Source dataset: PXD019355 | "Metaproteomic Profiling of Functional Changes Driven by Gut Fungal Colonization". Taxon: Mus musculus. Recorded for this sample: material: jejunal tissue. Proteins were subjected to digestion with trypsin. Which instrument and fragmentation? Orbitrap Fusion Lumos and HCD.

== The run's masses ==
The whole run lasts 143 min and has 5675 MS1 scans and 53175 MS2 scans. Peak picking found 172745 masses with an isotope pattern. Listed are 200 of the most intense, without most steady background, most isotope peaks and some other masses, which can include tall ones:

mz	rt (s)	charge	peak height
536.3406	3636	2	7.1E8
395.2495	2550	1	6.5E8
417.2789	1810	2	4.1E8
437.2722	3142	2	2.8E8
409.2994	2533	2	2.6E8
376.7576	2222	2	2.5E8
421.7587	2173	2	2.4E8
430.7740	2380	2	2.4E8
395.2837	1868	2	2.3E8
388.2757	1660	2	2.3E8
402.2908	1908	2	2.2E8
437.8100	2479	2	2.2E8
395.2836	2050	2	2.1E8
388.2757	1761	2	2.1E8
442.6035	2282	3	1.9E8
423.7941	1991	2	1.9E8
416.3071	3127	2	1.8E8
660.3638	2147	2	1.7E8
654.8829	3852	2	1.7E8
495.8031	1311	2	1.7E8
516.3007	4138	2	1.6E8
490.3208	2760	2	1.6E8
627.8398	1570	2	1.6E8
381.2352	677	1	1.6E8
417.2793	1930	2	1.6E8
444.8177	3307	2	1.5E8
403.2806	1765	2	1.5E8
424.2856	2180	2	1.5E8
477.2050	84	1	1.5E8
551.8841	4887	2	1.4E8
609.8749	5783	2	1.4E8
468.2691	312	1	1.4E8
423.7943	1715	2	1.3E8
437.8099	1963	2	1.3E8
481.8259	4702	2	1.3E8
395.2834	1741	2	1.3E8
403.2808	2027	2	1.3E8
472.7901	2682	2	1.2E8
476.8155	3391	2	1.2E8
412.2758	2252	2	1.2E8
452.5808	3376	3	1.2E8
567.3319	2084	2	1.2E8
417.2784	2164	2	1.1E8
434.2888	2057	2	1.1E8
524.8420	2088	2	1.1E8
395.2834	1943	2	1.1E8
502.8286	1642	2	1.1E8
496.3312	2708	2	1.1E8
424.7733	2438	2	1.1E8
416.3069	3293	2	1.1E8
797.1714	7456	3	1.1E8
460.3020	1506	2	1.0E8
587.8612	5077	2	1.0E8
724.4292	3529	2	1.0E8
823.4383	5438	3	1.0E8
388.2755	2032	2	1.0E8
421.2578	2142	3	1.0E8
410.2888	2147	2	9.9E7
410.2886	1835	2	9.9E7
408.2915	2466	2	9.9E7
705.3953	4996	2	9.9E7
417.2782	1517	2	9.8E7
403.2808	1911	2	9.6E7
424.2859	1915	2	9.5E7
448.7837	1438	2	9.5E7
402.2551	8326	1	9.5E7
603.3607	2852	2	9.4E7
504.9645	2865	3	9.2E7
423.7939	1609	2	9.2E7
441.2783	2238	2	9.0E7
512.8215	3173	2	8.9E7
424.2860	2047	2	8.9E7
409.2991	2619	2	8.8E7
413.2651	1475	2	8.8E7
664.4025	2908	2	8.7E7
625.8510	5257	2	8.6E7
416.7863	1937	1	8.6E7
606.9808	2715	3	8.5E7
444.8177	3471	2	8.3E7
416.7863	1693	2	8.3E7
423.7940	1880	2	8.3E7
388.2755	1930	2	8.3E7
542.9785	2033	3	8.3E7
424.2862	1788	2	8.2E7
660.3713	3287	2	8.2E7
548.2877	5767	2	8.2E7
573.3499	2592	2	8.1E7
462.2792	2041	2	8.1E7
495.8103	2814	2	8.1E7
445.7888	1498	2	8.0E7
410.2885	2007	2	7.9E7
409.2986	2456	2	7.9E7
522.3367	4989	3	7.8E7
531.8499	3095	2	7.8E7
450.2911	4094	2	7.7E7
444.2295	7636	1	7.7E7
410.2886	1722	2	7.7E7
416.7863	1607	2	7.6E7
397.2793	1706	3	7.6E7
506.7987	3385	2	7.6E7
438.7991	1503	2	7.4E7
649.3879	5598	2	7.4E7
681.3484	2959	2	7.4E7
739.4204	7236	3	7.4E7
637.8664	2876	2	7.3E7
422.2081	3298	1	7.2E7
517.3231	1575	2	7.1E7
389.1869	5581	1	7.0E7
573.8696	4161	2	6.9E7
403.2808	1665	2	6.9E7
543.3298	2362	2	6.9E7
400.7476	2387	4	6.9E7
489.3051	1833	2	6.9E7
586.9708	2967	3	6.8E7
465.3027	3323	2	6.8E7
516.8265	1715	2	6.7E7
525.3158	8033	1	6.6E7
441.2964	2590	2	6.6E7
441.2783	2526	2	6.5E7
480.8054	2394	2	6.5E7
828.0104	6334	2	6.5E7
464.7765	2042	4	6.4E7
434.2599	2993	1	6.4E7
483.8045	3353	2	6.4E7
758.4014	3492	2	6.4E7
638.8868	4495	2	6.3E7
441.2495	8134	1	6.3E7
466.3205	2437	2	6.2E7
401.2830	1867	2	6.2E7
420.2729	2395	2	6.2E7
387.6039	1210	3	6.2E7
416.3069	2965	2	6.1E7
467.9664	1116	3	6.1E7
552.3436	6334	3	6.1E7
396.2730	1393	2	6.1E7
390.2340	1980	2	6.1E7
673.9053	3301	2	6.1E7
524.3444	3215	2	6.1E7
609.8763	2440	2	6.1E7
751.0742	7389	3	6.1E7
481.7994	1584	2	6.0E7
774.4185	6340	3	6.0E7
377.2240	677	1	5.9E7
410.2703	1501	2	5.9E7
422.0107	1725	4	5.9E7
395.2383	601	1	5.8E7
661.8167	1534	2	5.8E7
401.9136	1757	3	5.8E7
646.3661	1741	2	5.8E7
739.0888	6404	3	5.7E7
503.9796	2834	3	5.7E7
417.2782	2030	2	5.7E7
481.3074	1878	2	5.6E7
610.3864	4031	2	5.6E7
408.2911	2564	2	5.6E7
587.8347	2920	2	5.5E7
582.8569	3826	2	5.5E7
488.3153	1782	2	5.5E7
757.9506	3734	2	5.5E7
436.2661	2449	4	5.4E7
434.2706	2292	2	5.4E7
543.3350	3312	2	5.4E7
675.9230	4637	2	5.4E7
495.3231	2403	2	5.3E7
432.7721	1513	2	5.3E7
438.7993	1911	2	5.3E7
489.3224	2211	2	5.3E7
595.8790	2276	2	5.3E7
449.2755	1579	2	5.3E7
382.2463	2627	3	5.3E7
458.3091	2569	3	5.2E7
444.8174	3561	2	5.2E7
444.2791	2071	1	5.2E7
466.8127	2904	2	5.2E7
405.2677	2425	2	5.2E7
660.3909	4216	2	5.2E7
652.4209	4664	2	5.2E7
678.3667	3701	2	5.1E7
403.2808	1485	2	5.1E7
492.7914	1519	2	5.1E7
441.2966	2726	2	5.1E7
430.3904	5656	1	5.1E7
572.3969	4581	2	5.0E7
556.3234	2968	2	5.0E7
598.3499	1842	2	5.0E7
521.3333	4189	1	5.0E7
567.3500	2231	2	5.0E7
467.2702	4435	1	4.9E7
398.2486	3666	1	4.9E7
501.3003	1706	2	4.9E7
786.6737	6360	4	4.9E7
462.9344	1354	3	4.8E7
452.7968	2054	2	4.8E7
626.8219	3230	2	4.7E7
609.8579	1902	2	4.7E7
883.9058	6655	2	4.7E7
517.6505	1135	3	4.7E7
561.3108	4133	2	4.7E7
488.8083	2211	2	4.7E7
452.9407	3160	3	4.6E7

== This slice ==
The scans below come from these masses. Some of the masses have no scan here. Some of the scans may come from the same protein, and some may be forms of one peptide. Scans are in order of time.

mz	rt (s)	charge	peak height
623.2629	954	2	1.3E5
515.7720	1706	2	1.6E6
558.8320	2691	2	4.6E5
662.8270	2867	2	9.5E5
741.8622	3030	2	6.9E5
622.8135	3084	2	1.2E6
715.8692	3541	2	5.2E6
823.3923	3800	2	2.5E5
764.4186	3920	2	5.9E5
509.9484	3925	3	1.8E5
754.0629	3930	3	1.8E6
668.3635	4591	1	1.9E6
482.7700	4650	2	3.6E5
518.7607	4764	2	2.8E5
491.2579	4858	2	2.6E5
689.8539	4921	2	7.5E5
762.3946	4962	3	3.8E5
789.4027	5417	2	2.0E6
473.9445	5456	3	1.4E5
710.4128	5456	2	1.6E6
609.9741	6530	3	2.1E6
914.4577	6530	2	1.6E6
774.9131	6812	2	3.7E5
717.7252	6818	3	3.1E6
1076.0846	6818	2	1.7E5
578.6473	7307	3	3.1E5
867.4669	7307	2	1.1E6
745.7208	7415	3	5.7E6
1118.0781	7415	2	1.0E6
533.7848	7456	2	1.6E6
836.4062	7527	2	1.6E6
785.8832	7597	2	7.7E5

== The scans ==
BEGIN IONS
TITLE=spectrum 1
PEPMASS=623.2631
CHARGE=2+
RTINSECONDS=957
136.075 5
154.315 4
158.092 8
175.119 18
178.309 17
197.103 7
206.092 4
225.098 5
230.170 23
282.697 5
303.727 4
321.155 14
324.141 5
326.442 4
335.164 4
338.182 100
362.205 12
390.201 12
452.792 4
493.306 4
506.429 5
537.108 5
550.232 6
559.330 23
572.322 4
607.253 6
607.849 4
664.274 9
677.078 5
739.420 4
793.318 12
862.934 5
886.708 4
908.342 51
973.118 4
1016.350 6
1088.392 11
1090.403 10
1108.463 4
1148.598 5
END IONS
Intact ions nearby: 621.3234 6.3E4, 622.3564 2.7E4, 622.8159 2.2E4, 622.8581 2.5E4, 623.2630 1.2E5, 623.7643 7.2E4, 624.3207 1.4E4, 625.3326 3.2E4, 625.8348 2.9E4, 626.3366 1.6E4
Candidate: [TMT6plex]-C[Carbamidomethyl]C[Carbamidomethyl]GGEDYR
Conf.: 99%
Could also be: -
From: Tetraspanin-15 (Tspan15, F7BWT7)
Ion assignments:
ion	m/z
imm Y	136.075
y1-NH3+	158.092
y1+	175.119
cleaved tag	230.170
y2-NH3+	321.155
y2+	338.182
a1+	362.205
b1+	390.201
b2+	550.232
b3+	607.253
b4+	664.274
b5+	793.318
b6+	908.342

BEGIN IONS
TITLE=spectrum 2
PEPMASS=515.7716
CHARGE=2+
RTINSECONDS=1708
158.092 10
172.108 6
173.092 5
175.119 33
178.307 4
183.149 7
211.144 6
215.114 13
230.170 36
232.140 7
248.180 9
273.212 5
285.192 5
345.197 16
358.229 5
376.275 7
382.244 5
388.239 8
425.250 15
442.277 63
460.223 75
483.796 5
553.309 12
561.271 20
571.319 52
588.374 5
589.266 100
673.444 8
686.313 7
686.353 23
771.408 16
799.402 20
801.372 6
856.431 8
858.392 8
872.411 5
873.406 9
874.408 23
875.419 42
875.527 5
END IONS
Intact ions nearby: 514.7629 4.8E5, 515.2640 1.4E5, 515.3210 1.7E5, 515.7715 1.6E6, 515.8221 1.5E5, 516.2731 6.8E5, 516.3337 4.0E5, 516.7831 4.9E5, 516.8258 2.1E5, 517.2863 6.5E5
Candidate: [TMT6plex]-DDEPLGR
Conf.: 99%
Could also be: -
From: Peptidyl-prolyl cis-trans isomerase A (Ppia, P17742)
Ion assignments:
ion	m/z
y1-NH3+	158.092
y1+	175.119
int(PL-CO)	183.149
int(PL)	211.144
y2-NH3+	215.114
cleaved tag	230.170
y2+	232.140
b1+	345.197
y4-NH3+	425.250
y4+	442.277
b2+	460.223
y5-H2O+	553.309
a3+	561.271
y5+	571.319
b3+	589.266
b4+	686.313
a5+	771.408
b5+	799.402
b6+	856.431

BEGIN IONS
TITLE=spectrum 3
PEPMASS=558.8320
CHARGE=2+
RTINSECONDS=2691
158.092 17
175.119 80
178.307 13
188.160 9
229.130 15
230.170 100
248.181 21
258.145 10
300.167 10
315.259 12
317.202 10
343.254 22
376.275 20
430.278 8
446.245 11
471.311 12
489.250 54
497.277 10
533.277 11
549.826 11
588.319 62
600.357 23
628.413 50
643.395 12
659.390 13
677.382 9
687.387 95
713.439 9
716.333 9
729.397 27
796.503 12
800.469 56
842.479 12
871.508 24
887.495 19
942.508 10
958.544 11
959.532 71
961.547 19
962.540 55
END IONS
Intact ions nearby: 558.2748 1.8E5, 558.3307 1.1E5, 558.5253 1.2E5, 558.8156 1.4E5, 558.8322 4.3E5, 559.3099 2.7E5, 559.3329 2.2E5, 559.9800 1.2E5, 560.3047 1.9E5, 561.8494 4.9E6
Candidate: [TMT6plex]-SGDVVLAAR
Conf.: 99%
Could also be: -
From: Carbonyl reductase [NADPH] 1 (Cbr1, P48758)
Ion assignments:
ion	m/z
y1-NH3+	158.092
y1+	175.119
y2-NH3+	229.130
cleaved tag	230.170
y3-NH3+	300.167
b1+	317.202
y4+	430.278
b3+	489.250
precursor-H2O++	549.826
b4+	588.319
y6+	628.413
a5+	659.390
b5+	687.387
b6+	800.469
b7+	871.508

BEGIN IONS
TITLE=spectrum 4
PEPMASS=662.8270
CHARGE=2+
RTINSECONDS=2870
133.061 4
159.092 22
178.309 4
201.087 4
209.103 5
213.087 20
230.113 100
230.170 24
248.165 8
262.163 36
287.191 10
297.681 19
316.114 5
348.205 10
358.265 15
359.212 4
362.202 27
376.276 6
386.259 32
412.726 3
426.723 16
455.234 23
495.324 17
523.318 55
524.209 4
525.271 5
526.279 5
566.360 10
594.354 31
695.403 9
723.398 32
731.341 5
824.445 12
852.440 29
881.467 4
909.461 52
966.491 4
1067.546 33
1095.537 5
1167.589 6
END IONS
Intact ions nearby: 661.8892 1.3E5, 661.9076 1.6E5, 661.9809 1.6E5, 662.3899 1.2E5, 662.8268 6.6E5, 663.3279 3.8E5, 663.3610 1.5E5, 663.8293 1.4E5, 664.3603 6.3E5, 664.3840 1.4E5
Candidate: [TMT6plex]-GVHAEEGWPN
Conf.: 99%
Could also be: -
From: Carbonyl reductase [NADPH] 1 (Cbr1, P48758)
Ion assignments:
ion	m/z
y1+	133.061
imm W	159.092
int(AE)	201.087
int(HA)	209.103
y2-NH3+	213.087
y2+	230.113
cleaved tag	230.170
b1+	287.191
int(EEG)	316.114
a2+	358.265
b5++	362.202
b2+	386.259
b6++	426.723
b7++	455.234
a3+	495.324
b3+	523.318
a4+	566.360
b4+	594.354
a5+	695.403
b5+	723.398
a6+	824.445
b6+	852.440
a7+	881.467
b7+	909.461
a8+	1067.546
b8+	1095.537

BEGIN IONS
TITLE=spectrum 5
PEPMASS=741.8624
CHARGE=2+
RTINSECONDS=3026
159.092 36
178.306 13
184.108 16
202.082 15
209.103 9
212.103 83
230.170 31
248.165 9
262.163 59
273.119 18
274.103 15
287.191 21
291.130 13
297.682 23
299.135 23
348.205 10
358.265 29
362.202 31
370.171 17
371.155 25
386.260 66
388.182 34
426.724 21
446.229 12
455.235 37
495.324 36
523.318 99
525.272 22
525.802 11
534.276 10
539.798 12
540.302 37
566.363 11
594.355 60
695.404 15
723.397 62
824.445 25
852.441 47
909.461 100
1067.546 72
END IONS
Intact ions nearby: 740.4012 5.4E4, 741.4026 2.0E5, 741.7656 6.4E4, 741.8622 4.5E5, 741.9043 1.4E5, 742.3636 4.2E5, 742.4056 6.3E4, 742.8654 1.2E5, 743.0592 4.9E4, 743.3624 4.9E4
Compared with scan 4, this peptide measures about 158.07 Da heavier. The peaks in common include that scan's b2+, b3+, b4+, b5+, b6+, b6++, b7+ and b7++. Moved by the same mass: that scan's y1+ to 291.130 (y3+ here), y2+ to 388.182 (y4+ here).
Candidate: [TMT6plex]-GVHAEEGWPNSA
Conf.: 99%
Could also be: -
From: Carbonyl reductase [NADPH] 1 (Cbr1, P48758)
Ion assignments:
ion	m/z
imm W	159.092
int(PN-CO)	184.108
int(NS)	202.082
int(HA)	209.103
int(PN)	212.103
cleaved tag	230.170
y3-H2O+	273.119
y3-NH3+	274.103
b1+	287.191
y3+	291.130
int(PNS)	299.135
a2+	358.265
y4-H2O+	370.171
y4-NH3+	371.155
b2+	386.260
y4+	388.182
b6++	426.724
b7-H2O++	446.229
b7++	455.235
a3+	495.324
b3+	523.318
a4+	566.363
b4+	594.355
a5+	695.404
b5+	723.397
a6+	824.445
b6+	852.441
b7+	909.461

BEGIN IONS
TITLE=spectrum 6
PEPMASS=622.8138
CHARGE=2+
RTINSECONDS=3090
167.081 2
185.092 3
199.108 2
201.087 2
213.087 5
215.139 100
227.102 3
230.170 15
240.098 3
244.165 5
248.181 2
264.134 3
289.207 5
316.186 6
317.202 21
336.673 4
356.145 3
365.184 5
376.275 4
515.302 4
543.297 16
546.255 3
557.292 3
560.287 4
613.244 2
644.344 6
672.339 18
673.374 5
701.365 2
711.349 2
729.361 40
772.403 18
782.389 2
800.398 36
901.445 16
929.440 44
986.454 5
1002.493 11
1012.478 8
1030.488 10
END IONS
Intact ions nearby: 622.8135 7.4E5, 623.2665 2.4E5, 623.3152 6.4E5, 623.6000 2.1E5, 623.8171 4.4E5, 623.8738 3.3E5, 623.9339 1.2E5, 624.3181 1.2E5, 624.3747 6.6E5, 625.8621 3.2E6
Candidate: [TMT6plex]-SPEEGAETPV
Conf.: 99%
Could also be: -
From: Carbonyl reductase [NADPH] 1 (Cbr1, P48758)
Ion assignments:
ion	m/z
int(TP)	199.108
int(AE)	201.087
y2+	215.139
int(PE)	227.102
cleaved tag	230.170
a1+	289.207
y3+	316.186
b1+	317.202
int(PEE)	356.145
a3+	515.302
b3+	543.297
int(PEEGAE)	613.244
a4+	644.344
b4+	672.339
a5+	701.365
b5-H2O+	711.349
b5+	729.361
a6+	772.403
b6-H2O+	782.389
b6+	800.398
a7+	901.445
b7+	929.440
a8+	1002.493
b8-H2O+	1012.478
b8+	1030.488

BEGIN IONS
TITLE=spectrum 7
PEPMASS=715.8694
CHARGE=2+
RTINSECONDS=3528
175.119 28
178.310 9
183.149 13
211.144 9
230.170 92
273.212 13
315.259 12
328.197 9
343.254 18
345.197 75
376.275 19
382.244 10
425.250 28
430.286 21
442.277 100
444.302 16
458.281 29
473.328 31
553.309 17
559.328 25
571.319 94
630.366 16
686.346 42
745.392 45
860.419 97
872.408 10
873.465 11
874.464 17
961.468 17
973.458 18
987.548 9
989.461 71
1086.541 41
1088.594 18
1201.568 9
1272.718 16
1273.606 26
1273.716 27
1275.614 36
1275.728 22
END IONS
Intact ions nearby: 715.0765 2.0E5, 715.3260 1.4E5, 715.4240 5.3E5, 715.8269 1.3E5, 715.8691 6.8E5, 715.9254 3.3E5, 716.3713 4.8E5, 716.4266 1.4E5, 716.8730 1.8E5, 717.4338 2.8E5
Compared with scan 2, the neutral mass is about 400.20 Da heavier. Shared peaks include scan 2's b1+, y1+, y4+ and y5+. Moved by the same mass: scan 2's b2+ to 860.419 (b6+ here), b3+ to 989.461 (b7+ here).
Candidate: [TMT6plex]-DITADDEPLGR
Conf.: 99%
Could also be: -
From: Peptidyl-prolyl cis-trans isomerase A (Ppia, P17742)
Ion assignments:
ion	m/z
y1+	175.119
int(PL-CO)	183.149
int(PL)	211.144
cleaved tag	230.170
y3-NH3+	328.197
b1+	345.197
y4-NH3+	425.250
a2+	430.286
y4+	442.277
b2+	458.281
y5-H2O+	553.309
b3+	559.328
y5+	571.319
b4+	630.366
y6+	686.346
b5+	745.392
b6+	860.419
y8+	872.408
a7+	961.468
y9+	973.458
b7+	989.461
y10+	1086.541

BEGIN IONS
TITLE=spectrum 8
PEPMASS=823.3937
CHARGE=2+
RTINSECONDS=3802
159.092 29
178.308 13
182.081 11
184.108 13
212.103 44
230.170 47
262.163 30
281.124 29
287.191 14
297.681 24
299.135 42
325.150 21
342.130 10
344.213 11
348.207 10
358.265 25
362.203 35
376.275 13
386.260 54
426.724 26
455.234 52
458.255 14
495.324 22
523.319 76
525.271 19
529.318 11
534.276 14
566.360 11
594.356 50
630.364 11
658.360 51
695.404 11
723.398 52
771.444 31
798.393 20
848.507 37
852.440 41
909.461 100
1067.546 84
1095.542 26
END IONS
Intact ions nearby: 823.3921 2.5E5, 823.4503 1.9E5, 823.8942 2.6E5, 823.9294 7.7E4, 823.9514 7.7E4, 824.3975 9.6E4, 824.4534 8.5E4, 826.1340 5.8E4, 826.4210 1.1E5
Against scan 5, this peptide measures about 163.06 Da heavier. The peaks in common include scan 5's b2+, b3+, b4+, b5+, b6+, b6++, b7+ and b7++.
Candidate: [TMT6plex]-GVHAEEGWPNSAY
Conf.: 99%
Could also be: -
From: Carbonyl reductase [NADPH] 1 (Cbr1, P48758)
Ion assignments:
ion	m/z
imm W	159.092
y1+	182.081
int(PN-CO)	184.108
int(PN)	212.103
cleaved tag	230.170
int(PNS-H2O)	281.124
b1+	287.191
int(PNS)	299.135
a2+	358.265
b2+	386.260
b6++	426.724
b7++	455.234
a3+	495.324
b3+	523.319
a4+	566.360
b4+	594.356
a5+	695.404
b5+	723.398
b6+	852.440
b7+	909.461
a8+	1067.546
b8+	1095.542

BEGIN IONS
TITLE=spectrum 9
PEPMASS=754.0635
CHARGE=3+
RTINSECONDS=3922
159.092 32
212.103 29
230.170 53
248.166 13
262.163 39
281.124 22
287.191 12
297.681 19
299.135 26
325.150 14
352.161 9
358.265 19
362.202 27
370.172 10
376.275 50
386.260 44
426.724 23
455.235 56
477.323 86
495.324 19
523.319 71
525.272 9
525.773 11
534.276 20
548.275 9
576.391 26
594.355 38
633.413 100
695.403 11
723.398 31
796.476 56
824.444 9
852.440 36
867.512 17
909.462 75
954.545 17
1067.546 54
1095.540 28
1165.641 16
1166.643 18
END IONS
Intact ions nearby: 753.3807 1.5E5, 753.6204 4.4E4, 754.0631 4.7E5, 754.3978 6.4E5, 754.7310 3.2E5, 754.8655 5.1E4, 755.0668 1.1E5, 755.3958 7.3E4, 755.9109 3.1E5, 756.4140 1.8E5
Compared with scan 8, the neutral mass is about 614.40 Da heavier. Recurring here: that scan's b3+, b4+, b5+, b6+, b6++, b7+, b7++ and b8+. Moved by the same mass: scan 8's y1+ to 796.476 (y5+ here).
Candidate: [TMT6plex]-GVHAEEGWPNSAYGVTK[TMT6plex]
Conf.: 99%
Could also be: -
From: Carbonyl reductase [NADPH] 1 (Cbr1, P48758)
Ion assignments:
ion	m/z
imm W	159.092
int(PN)	212.103
cleaved tag	230.170
b3++	262.163
int(PNS-H2O)	281.124
b1+	287.191
b4++	297.681
int(PNS)	299.135
a2+	358.265
b5++	362.202
int(PNSA)	370.172
y1+	376.275
b2+	386.260
b6++	426.724
b7++	455.235
y2+	477.323
a3+	495.324
b3+	523.319
b8++	548.275
y3+	576.391
b4+	594.355
y4+	633.413
a5+	695.403
b5+	723.398
y5+	796.476
a6+	824.444
b6+	852.440
y6+	867.512
b7+	909.462
y7+	954.545
a8+	1067.546
b8+	1095.540
y9+	1165.641
y9+ M+1	1166.643

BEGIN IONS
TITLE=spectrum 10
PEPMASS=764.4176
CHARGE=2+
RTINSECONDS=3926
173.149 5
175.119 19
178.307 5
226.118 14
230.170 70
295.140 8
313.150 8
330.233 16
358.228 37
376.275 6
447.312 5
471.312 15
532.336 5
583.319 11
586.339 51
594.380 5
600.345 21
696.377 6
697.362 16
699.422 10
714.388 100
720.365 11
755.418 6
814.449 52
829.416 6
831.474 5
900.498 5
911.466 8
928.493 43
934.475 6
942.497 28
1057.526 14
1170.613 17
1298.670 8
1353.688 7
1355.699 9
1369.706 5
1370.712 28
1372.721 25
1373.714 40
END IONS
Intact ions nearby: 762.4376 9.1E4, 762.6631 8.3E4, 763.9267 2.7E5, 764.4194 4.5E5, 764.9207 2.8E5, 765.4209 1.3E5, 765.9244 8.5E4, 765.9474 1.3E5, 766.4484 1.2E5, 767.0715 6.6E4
Candidate: [TMT6plex]-QLDIDNPQSIR
Conf.: 99%
Could also be: -
From: Carbonyl reductase [NADPH] 1 (Cbr1, P48758)
Ion assignments:
ion	m/z
y1+	175.119
int(PQ)	226.118
cleaved tag	230.170
int(PQS-H2O)	295.140
int(PQS)	313.150
a1+	330.233
b1+	358.228
b2+	471.312
y5-NH3+	583.319
b3+	586.339
y5+	600.345
y6-H2O+	696.377
y6-NH3+	697.362
b4+	699.422
y6+	714.388
precursor-H2O++	755.418
b5+	814.449
y7+	829.416
a6+	900.498
b6-NH3+	911.466
b6+	928.493
y8+	942.497
y9+	1057.526
y10+	1170.613

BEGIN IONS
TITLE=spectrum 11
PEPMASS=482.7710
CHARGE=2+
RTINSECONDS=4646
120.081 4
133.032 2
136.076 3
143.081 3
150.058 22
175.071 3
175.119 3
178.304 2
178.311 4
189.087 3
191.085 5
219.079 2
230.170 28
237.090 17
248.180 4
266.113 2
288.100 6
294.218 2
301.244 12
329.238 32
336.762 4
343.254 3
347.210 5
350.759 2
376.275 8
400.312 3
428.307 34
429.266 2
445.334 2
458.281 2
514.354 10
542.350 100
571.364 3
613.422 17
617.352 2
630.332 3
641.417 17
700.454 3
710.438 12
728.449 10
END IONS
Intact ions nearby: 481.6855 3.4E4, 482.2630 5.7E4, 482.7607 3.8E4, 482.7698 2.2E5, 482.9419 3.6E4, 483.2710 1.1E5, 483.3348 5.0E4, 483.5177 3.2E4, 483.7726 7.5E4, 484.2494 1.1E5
Candidate: [TMT6plex]-VVNVSSM
Conf.: 99%
Could also be: -
From: Carbonyl reductase [NADPH] 1 (Cbr1, P48758)
Ion assignments:
ion	m/z
y1+	150.058
int(SS)	175.071
y2-H2O+	219.079
cleaved tag	230.170
y2+	237.090
a1+	301.244
b1+	329.238
a2+	400.312
b2+	428.307
a3+	514.354
b3+	542.350
a4+	613.422
b4+	641.417
a5+	700.454
b5-H2O+	710.438
b5+	728.449

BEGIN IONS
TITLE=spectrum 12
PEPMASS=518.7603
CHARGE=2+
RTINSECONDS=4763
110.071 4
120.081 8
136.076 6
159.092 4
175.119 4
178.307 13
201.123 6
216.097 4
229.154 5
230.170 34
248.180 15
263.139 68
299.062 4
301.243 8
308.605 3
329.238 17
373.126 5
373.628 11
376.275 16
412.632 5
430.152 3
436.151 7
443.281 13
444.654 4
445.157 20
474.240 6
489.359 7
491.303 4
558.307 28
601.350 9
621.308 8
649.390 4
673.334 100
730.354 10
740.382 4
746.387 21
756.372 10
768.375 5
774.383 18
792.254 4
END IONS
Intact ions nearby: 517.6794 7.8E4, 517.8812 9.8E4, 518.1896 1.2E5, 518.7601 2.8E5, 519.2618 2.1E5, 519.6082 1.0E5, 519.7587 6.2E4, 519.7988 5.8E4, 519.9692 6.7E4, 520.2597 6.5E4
Candidate: [TMT6plex]-VNDDTPF
Conf.: 95%
Could also be: -
From: Carbonyl reductase [NADPH] 1 (Cbr1, P48758)
Ion assignments:
ion	m/z
imm F	120.081
cleaved tag	230.170
y2+	263.139
a1+	301.243
b1+	329.238
b2+	443.281
b3+	558.307
b4+	673.334
a5+	746.387
b5-H2O+	756.372
b5+	774.383

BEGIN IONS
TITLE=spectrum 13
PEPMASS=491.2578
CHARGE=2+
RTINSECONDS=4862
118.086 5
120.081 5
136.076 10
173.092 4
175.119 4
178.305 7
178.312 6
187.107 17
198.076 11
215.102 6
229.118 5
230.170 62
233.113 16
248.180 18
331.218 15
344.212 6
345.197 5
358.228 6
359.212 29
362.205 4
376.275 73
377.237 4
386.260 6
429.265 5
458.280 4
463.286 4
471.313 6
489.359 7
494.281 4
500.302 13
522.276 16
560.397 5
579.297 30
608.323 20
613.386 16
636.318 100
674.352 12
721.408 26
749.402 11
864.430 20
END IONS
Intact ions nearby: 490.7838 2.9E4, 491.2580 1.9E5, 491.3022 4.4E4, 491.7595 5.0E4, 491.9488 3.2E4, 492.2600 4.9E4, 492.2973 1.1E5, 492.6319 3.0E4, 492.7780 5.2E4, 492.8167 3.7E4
Candidate: [TMT6plex]-EYGGLDV
Conf.: 99%
Could also be: -
From: Carbonyl reductase [NADPH] 1 (Cbr1, P48758)
Ion assignments:
ion	m/z
y1+	118.086
imm Y	136.076
y2-H2O+	215.102
int(LD)	229.118
cleaved tag	230.170
y2+	233.113
a1+	331.218
b1+	359.212
a2+	494.281
b2+	522.276
b3+	579.297
a4+	608.323
b4+	636.318
a5+	721.408
b5+	749.402
b6+	864.430

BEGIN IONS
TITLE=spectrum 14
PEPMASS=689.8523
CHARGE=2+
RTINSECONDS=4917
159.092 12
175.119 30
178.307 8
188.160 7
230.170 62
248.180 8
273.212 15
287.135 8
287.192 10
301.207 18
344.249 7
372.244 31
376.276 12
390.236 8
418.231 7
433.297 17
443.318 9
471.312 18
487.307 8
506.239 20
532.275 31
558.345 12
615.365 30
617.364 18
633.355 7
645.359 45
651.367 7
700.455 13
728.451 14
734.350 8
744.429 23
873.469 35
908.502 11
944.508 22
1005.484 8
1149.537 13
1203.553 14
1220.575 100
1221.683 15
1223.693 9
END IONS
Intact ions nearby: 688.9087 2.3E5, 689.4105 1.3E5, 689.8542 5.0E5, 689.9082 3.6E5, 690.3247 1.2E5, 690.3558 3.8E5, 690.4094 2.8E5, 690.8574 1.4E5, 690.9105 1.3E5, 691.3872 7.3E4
Candidate: [TMT6plex]-GMNIVEAMER
Conf.: 99%
Could also be: -
From: Peptidyl-prolyl cis-trans isomerase A (Ppia, P17742)
Ion assignments:
ion	m/z
y1+	175.119
cleaved tag	230.170
y2-NH3+	287.135
b1+	287.192
a2+	390.236
b2+	418.231
y4+	506.239
b3+	532.275
a4+	617.364
b4+	645.359
y6+	734.350
b5+	744.429
b6+	873.469
b7+	944.508

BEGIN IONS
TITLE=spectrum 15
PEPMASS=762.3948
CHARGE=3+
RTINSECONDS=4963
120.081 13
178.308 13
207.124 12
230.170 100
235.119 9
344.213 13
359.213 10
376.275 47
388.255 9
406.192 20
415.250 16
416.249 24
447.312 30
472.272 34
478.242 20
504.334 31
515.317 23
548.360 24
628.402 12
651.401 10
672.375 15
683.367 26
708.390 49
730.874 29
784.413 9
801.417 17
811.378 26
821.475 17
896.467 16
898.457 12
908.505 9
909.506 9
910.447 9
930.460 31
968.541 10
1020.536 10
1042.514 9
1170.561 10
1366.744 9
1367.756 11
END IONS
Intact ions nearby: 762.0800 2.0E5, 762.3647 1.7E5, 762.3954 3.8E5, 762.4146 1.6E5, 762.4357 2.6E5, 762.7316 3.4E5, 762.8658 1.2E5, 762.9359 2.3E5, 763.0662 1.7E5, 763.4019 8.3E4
Candidate: [TMT6plex]-NAGPNTNGSQFFIC[Carbamidomethyl]TAK[TMT6plex]
Conf.: 99%
Could also be: -
From: Peptidyl-prolyl cis-trans isomerase A (Ppia, P17742)
Ion assignments:
ion	m/z
imm F	120.081
cleaved tag	230.170
b1+	344.213
y1+	376.275
b2+	415.250
y2+	447.312
b3+	472.272
y3+	548.360
b5+	683.367
y4+	708.390
b6+	784.413
y5+	821.475
b7+	898.457
y6+	968.541
b9+	1042.514
b10+	1170.561

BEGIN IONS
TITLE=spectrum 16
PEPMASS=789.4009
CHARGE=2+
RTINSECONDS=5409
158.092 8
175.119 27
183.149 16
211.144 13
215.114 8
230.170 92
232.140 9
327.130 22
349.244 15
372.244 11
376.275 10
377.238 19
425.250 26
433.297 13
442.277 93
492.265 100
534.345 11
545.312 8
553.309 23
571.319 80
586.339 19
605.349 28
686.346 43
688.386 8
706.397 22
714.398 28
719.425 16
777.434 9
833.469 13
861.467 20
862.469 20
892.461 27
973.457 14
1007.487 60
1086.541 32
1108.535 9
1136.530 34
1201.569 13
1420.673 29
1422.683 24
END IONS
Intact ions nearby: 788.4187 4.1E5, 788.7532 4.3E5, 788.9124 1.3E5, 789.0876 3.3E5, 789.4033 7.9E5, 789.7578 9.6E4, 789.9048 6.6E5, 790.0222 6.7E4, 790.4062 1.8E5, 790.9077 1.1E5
Against scan 7, the neutral mass is about 147.06 Da heavier. Shared peaks include that scan's y1+, y4+, y5+, y6+, y9+ and y10+. Shifted by that mass: scan 7's b1+ to 492.265 (b2+ here), b2+ to 605.349 (b3+ here), b3+ to 706.397 (b4+ here), b4+ to 777.434 (b5+ here), b5+ to 892.461 (b6+ here).
Candidate: [TMT6plex]-FDITADDEPLGR
Conf.: 99%
Could also be: -
From: Peptidyl-prolyl cis-trans isomerase A (Ppia, P17742)
Ion assignments:
ion	m/z
y1-NH3+	158.092
y1+	175.119
int(PL-CO)	183.149
int(PL)	211.144
y2-NH3+	215.114
cleaved tag	230.170
y2+	232.140
a1+	349.244
b1+	377.238
y4-NH3+	425.250
y4+	442.277
b2+	492.265
y5-H2O+	553.309
y5+	571.319
b3+	605.349
y6+	686.346
b4-H2O+	688.386
b4+	706.397
b5+	777.434
b6+	892.461
y9+	973.457
b7+	1007.487
y10+	1086.541
a8+	1108.535
b8+	1136.530
y11+	1201.569

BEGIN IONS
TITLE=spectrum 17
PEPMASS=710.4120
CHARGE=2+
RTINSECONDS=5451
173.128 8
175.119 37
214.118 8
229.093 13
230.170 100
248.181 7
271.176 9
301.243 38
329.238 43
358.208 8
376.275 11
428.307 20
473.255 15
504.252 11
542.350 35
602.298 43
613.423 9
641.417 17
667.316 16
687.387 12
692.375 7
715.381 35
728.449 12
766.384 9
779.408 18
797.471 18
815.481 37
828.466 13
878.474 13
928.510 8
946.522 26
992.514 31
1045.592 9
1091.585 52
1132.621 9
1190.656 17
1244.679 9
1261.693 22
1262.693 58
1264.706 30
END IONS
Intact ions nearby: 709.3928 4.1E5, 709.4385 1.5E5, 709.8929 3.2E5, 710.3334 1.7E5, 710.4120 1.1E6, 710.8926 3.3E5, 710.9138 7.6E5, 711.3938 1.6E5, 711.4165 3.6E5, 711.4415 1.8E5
Relative to scan 11, the neutral mass is about 455.28 Da heavier. Recurring here: scan 11's b1+, b2+, b3+, b4+ and b5+. Shifted by that mass: that scan's y2+ to 692.375 (y6+ here).
Candidate: [TMT6plex]-VVNVSSMVSLR
Conf.: 99%
Could also be: -
From: Carbonyl reductase [NADPH] 1 (Cbr1, P48758)
Ion assignments:
ion	m/z
y1+	175.119
int(VN)	214.118
cleaved tag	230.170
y2-NH3+	271.176
a1+	301.243
b1+	329.238
y3-NH3+	358.208
b2+	428.307
b3+	542.350
a4+	613.423
b4+	641.417
y6+	692.375
b5+	728.449
y7+	779.408
b6-H2O+	797.471
b6+	815.481
y8+	878.474
b7-H2O+	928.510
b7+	946.522
y9+	992.514
b8+	1045.592
y10+	1091.585
b9+	1132.621

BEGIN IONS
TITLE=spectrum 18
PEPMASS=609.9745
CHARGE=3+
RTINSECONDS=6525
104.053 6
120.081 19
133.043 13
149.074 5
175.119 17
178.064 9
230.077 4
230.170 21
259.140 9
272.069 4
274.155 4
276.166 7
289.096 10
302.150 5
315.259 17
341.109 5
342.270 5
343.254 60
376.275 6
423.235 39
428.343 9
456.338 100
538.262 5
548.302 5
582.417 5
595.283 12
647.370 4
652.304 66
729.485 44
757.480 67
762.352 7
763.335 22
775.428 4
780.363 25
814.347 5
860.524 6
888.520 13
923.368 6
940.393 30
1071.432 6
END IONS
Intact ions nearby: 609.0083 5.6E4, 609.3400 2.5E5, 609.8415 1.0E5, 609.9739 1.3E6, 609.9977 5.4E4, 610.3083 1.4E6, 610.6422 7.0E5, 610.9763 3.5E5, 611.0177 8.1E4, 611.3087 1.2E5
Candidate: [TMT6plex]-IIPGFMC[Carbamidomethyl]QGGDFTR
Conf.: 99%
Could also be: -
From: Peptidyl-prolyl cis-trans isomerase A (Ppia, P17742)
Ion assignments:
ion	m/z
imm M	104.053
imm F	120.081
imm C(cam)	133.043
y1+	175.119
int(GGD)	230.077
cleaved tag	230.170
y2-NH3+	259.140
y2+	276.166
int(C[Carbamidomethyl]Q)	289.096
int(PGF)	302.150
a1+	315.259
b1+	343.254
y3+	423.235
a2+	428.343
b2+	456.338
y4+	538.262
y5+	595.283
y6+	652.304
a5+	729.485
b5+	757.480
y7-H2O+	762.352
y7-NH3+	763.335
y7+	780.363
a6+	860.524
b6+	888.520
y8-NH3+	923.368
y8+	940.393
y9+	1071.432

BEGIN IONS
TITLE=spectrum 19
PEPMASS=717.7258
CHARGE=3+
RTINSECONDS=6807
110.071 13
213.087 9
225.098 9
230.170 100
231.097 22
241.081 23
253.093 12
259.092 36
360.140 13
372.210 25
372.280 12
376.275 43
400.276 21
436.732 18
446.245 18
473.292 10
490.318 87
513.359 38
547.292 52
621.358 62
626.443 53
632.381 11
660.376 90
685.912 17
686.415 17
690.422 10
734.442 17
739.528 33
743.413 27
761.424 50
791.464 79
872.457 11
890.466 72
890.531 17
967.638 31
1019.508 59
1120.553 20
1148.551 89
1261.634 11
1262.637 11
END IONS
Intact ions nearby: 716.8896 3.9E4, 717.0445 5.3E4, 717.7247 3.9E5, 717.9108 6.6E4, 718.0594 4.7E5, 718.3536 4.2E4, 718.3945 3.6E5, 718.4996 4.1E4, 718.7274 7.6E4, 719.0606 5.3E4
Candidate: [TMT6plex]-SETITEEELVGLMNK[TMT6plex]
Conf.: 99%
Could also be: -
From: Carbonyl reductase [NADPH] 1 (Cbr1, P48758)
Ion assignments:
ion	m/z
int(ET-H2O)	213.087
cleaved tag	230.170
int(ET)	231.097
int(EE-H2O)	241.081
int(EE)	259.092
int(TEE)	360.140
y1+	376.275
b2+	446.245
y2-NH3+	473.292
y2+	490.318
b3+	547.292
y3+	621.358
a4+	632.381
b4+	660.376
y4+	734.442
b5-H2O+	743.413
b5+	761.424
y5+	791.464
b6-H2O+	872.457
b6+	890.466
y6+	890.531
b7+	1019.508
a8+	1120.553
b8+	1148.551
b9+	1261.634
b9+ M+1	1262.637

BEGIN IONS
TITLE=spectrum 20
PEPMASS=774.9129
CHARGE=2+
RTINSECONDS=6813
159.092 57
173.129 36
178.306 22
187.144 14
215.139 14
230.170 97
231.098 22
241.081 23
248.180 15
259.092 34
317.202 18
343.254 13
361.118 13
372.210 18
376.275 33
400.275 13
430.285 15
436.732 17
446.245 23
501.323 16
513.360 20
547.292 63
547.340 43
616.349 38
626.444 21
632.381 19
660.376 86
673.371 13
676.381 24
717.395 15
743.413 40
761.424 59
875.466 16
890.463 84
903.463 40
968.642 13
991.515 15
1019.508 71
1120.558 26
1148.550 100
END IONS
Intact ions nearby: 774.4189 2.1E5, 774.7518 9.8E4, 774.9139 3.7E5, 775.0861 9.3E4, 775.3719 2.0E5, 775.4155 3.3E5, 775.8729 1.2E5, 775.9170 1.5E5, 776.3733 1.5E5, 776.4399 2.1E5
Against scan 19, the neutral mass is about 602.34 Da lighter. Shared peaks include scan 19's b2+, b3+, b4+, b5+, b6+, b7+ and b8+.
Candidate: [TMT6plex]-SETITEEELVGL
Conf.: 99%
Could also be: -
From: Carbonyl reductase [NADPH] 1 (Cbr1, P48758)
Ion assignments:
ion	m/z
int(TI-CO)	187.144
int(TI)	215.139
cleaved tag	230.170
int(ET)	231.098
int(EE-H2O)	241.081
int(EE)	259.092
b1+	317.202
b2+	446.245
b3+	547.292
a4+	632.381
b4+	660.376
b5-H2O+	743.413
b5+	761.424
b6+	890.463
a7+	991.515
b7+	1019.508
a8+	1120.558
b8+	1148.550

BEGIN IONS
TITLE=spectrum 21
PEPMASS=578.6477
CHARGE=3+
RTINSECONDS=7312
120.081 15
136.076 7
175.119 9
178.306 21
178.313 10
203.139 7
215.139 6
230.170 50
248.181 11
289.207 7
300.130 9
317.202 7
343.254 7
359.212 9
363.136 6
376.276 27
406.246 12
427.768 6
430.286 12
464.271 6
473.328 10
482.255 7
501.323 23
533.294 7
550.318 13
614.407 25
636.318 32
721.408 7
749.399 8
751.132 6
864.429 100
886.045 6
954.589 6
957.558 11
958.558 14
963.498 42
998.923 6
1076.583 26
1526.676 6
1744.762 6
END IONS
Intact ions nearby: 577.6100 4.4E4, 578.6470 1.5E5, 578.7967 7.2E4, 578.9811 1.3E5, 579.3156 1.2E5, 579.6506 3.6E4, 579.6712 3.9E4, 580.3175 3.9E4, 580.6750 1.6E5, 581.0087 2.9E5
Compared with scan 13, the neutral mass is about 752.42 Da heavier. Recurring here: that scan's b1+, b4+, b5+ and b6+.
Candidate: [TMT6plex]-EYGGLDVLVNNAGIA
Conf.: 99%
Could also be: -
From: Carbonyl reductase [NADPH] 1 (Cbr1, P48758)
Ion assignments:
ion	m/z
imm Y	136.076
y2+	203.139
cleaved tag	230.170
int(NNA)	300.130
b1+	359.212
b4+	636.318
a5+	721.408
b5+	749.399
b6+	864.429
b7+	963.498
b8+	1076.583

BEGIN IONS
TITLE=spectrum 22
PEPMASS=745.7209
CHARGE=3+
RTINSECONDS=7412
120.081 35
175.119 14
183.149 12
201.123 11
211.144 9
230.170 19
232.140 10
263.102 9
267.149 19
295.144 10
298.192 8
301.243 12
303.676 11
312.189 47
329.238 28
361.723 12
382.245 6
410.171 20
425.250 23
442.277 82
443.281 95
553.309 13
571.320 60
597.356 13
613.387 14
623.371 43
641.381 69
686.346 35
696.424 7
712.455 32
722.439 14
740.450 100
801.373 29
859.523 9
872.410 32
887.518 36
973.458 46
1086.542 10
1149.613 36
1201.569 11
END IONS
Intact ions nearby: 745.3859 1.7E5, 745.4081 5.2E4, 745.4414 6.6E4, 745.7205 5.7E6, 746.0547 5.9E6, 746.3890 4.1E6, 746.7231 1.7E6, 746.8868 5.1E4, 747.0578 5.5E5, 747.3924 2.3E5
Compared with scan 16, this peptide measures about 657.35 Da heavier. Shared peaks include that scan's y1+, y2+, y4+, y5+, y6+, y9+, y10+ and y11+. Shifted by that mass: that scan's b2+ to 1149.613 (b8+ here).
Candidate: [TMT6plex]-VNPTVFFDITADDEPLGR
Conf.: 99%
Could also be: -
From: Peptidyl-prolyl cis-trans isomerase A (Ppia, P17742)
Ion assignments:
ion	m/z
imm F	120.081
y1+	175.119
int(PL-CO)	183.149
int(TV)	201.123
int(PL)	211.144
cleaved tag	230.170
y2+	232.140
int(FD)	263.102
int(FF-CO)	267.149
int(FF)	295.144
a1+	301.243
b1+	329.238
int(FFD)	410.171
y4-NH3+	425.250
y4+	442.277
b2+	443.281
y5-H2O+	553.309
y5+	571.320
a4+	613.387
b4-H2O+	623.371
b4+	641.381
y6+	686.346
a5+	712.455
b5-H2O+	722.439
b5+	740.450
y7+	801.373
a6+	859.523
y8+	872.410
b6+	887.518
y9+	973.458
y10+	1086.542
b8+	1149.613
y11+	1201.569

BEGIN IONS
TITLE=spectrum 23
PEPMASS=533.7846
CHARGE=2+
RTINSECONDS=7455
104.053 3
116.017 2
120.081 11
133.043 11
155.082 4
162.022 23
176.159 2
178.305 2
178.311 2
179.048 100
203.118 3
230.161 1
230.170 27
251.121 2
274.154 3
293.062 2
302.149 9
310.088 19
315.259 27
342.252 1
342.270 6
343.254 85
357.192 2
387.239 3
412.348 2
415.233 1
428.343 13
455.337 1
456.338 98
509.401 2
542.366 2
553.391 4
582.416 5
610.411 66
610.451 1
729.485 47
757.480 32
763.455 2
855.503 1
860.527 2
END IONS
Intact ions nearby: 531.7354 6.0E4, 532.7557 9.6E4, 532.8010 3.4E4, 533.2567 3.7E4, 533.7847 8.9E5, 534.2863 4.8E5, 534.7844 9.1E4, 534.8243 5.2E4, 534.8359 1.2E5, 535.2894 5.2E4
Compared with scan 18, this peptide measures about 761.35 Da lighter. Recurring here: scan 18's b1+, b2+ and b5+. Shifted by that mass: that scan's y8+ to 179.048 (y1+ here), y9+ to 310.088 (y2+ here).
Candidate: [TMT6plex]-IIPGFMC[Carbamidomethyl]
Conf.: 99%
Could also be: -
From: Peptidyl-prolyl cis-trans isomerase A (Ppia, P17742)
Ion assignments:
ion	m/z
imm M	104.053
imm F	120.081
imm C(cam)	133.043
int(PG)	155.082
y1+	179.048
cleaved tag	230.170
int(PGF)	302.149
y2+	310.088
a1+	315.259
b1+	343.254
int(IPGF)	415.233
a2+	428.343
b2+	456.338
b3+	553.391
a4+	582.416
b4+	610.411
a5+	729.485
b5+	757.480

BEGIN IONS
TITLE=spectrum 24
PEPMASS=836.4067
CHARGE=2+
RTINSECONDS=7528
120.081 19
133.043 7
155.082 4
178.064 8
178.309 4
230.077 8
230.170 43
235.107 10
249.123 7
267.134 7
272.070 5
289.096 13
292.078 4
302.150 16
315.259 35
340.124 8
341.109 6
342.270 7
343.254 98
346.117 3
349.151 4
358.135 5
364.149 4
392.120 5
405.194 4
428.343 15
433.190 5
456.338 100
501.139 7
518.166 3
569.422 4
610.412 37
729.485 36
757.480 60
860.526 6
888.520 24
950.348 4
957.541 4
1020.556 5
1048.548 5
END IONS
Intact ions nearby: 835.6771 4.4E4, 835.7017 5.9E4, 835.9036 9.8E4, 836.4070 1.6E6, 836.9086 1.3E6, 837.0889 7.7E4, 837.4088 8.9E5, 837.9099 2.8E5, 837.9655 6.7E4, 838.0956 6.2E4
Compared with scan 18, the neutral mass is about 156.10 Da lighter. Recurring here: that scan's b1+, b2+, b5+ and b6+. Moved by the same mass: that scan's y3+ to 267.134 (y2+ here).
Candidate: [TMT6plex]-IIPGFMC[Carbamidomethyl]QGGDFT
Conf.: 99%
Could also be: -
From: Peptidyl-prolyl cis-trans isomerase A (Ppia, P17742)
Ion assignments:
ion	m/z
imm F	120.081
imm C(cam)	133.043
int(PG)	155.082
int(GGD)	230.077
cleaved tag	230.170
y2-H2O+	249.123
y2+	267.134
int(C[Carbamidomethyl]Q)	289.096
int(MC[Carbamidomethyl])	292.078
int(PGF)	302.150
a1+	315.259
b1+	343.254
int(C[Carbamidomethyl]QG)	346.117
int(QGGD)	358.135
y3-H2O+	364.149
a2+	428.343
int(PGFM)	433.190
b2+	456.338
b4+	610.412
a5+	729.485
b5+	757.480
a6+	860.526
b6+	888.520
a7+	1020.556
b7+	1048.548

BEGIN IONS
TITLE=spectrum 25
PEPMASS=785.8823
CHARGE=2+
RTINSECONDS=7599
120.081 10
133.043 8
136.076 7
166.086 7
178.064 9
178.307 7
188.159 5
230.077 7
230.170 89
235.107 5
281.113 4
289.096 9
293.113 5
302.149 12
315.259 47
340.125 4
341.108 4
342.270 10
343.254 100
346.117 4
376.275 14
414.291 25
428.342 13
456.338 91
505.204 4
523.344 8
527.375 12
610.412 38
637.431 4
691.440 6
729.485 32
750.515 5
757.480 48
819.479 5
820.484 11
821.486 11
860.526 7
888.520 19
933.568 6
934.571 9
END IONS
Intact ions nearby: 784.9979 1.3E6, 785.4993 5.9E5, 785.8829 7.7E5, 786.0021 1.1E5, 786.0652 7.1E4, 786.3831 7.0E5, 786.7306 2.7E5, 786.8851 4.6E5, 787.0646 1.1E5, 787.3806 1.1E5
Against scan 24, this peptide measures about 101.05 Da lighter. Shared peaks include scan 24's b1+, b2+, b4+, b5+ and b6+. Moved by the same mass: that scan's y2+ to 166.086 (y1+ here).
Candidate: [TMT6plex]-IIPGFMC[Carbamidomethyl]QGGDF
Conf.: 99%
Could also be: -
From: Peptidyl-prolyl cis-trans isomerase A (Ppia, P17742)
Ion assignments:
ion	m/z
imm F	120.081
imm C(cam)	133.043
y1+	166.086
int(GGD)	230.077
cleaved tag	230.170
y2+	281.113
int(C[Carbamidomethyl]Q)	289.096
int(PGF)	302.149
a1+	315.259
b1+	343.254
int(C[Carbamidomethyl]QG)	346.117
a2+	428.342
b2+	456.338
y5-H2O+	505.204
b4+	610.412
a5+	729.485
b5+	757.480
a6+	860.526
b6+	888.520

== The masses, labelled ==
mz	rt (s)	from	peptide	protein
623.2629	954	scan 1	[TMT6plex]-C[Carbamidomethyl]C[Carbamidomethyl]GGEDYR	Tspan15
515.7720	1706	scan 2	[TMT6plex]-DDEPLGR	Ppia
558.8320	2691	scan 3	[TMT6plex]-SGDVVLAAR	Cbr1
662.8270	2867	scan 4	[TMT6plex]-GVHAEEGWPN	Cbr1
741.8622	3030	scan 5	[TMT6plex]-GVHAEEGWPNSA	Cbr1
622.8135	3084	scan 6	[TMT6plex]-SPEEGAETPV	Cbr1
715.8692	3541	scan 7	[TMT6plex]-DITADDEPLGR	Ppia
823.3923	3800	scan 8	[TMT6plex]-GVHAEEGWPNSAY	Cbr1
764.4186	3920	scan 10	[TMT6plex]-QLDIDNPQSIR	Cbr1
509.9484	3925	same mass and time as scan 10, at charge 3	[TMT6plex]-QLDIDNPQSIR	Cbr1
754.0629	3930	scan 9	[TMT6plex]-GVHAEEGWPNSAYGVTK[TMT6plex]	Cbr1
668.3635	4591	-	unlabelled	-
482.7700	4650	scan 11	[TMT6plex]-VVNVSSM	Cbr1
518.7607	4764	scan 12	[TMT6plex]-VNDDTPF	Cbr1
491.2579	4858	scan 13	[TMT6plex]-EYGGLDV	Cbr1
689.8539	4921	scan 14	[TMT6plex]-GMNIVEAMER	Ppia
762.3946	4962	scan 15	[TMT6plex]-NAGPNTNGSQFFIC[Carbamidomethyl]TAK[TMT6plex]	Ppia
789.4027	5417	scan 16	[TMT6plex]-FDITADDEPLGR	Ppia
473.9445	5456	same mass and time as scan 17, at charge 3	[TMT6plex]-VVNVSSMVSLR	Cbr1
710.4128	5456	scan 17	[TMT6plex]-VVNVSSMVSLR	Cbr1
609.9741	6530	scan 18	[TMT6plex]-IIPGFMC[Carbamidomethyl]QGGDFTR	Ppia
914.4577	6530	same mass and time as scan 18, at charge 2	[TMT6plex]-IIPGFMC[Carbamidomethyl]QGGDFTR	Ppia
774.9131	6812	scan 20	[TMT6plex]-SETITEEELVGL	Cbr1
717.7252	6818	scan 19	[TMT6plex]-SETITEEELVGLMNK[TMT6plex]	Cbr1
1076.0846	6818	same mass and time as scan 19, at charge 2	[TMT6plex]-SETITEEELVGLMNK[TMT6plex]	Cbr1
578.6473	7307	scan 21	[TMT6plex]-EYGGLDVLVNNAGIA	Cbr1
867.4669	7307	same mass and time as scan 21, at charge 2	[TMT6plex]-EYGGLDVLVNNAGIA	Cbr1
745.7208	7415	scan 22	[TMT6plex]-VNPTVFFDITADDEPLGR	Ppia
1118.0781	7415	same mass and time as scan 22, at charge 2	[TMT6plex]-VNPTVFFDITADDEPLGR	Ppia
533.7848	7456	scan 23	[TMT6plex]-IIPGFMC[Carbamidomethyl]	Ppia
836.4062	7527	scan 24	[TMT6plex]-IIPGFMC[Carbamidomethyl]QGGDFT	Ppia
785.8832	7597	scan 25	[TMT6plex]-IIPGFMC[Carbamidomethyl]QGGDF	Ppia

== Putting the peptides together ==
- Scans 2, 7, 14, 15, 16, 18, 22, 23, 24 and 25: 10 peptides of Peptidyl-prolyl cis-trans isomerase A (Ppia, P17742). These scans cover residues 2-19, 56-69, 102-118 and 135-144 of its 164 residues.
- Scans 3, 4, 5, 6, 8, 9, 10, 11, 12, 13, 17, 19, 20 and 21: 14 peptides of Carbonyl reductase [NADPH] 1 (Cbr1, P48758). These scans cover residues 30-38, 61-71, 80-94, 97-103, 135-145, 160-174, 182-198 and 243-252 of its 277 residues.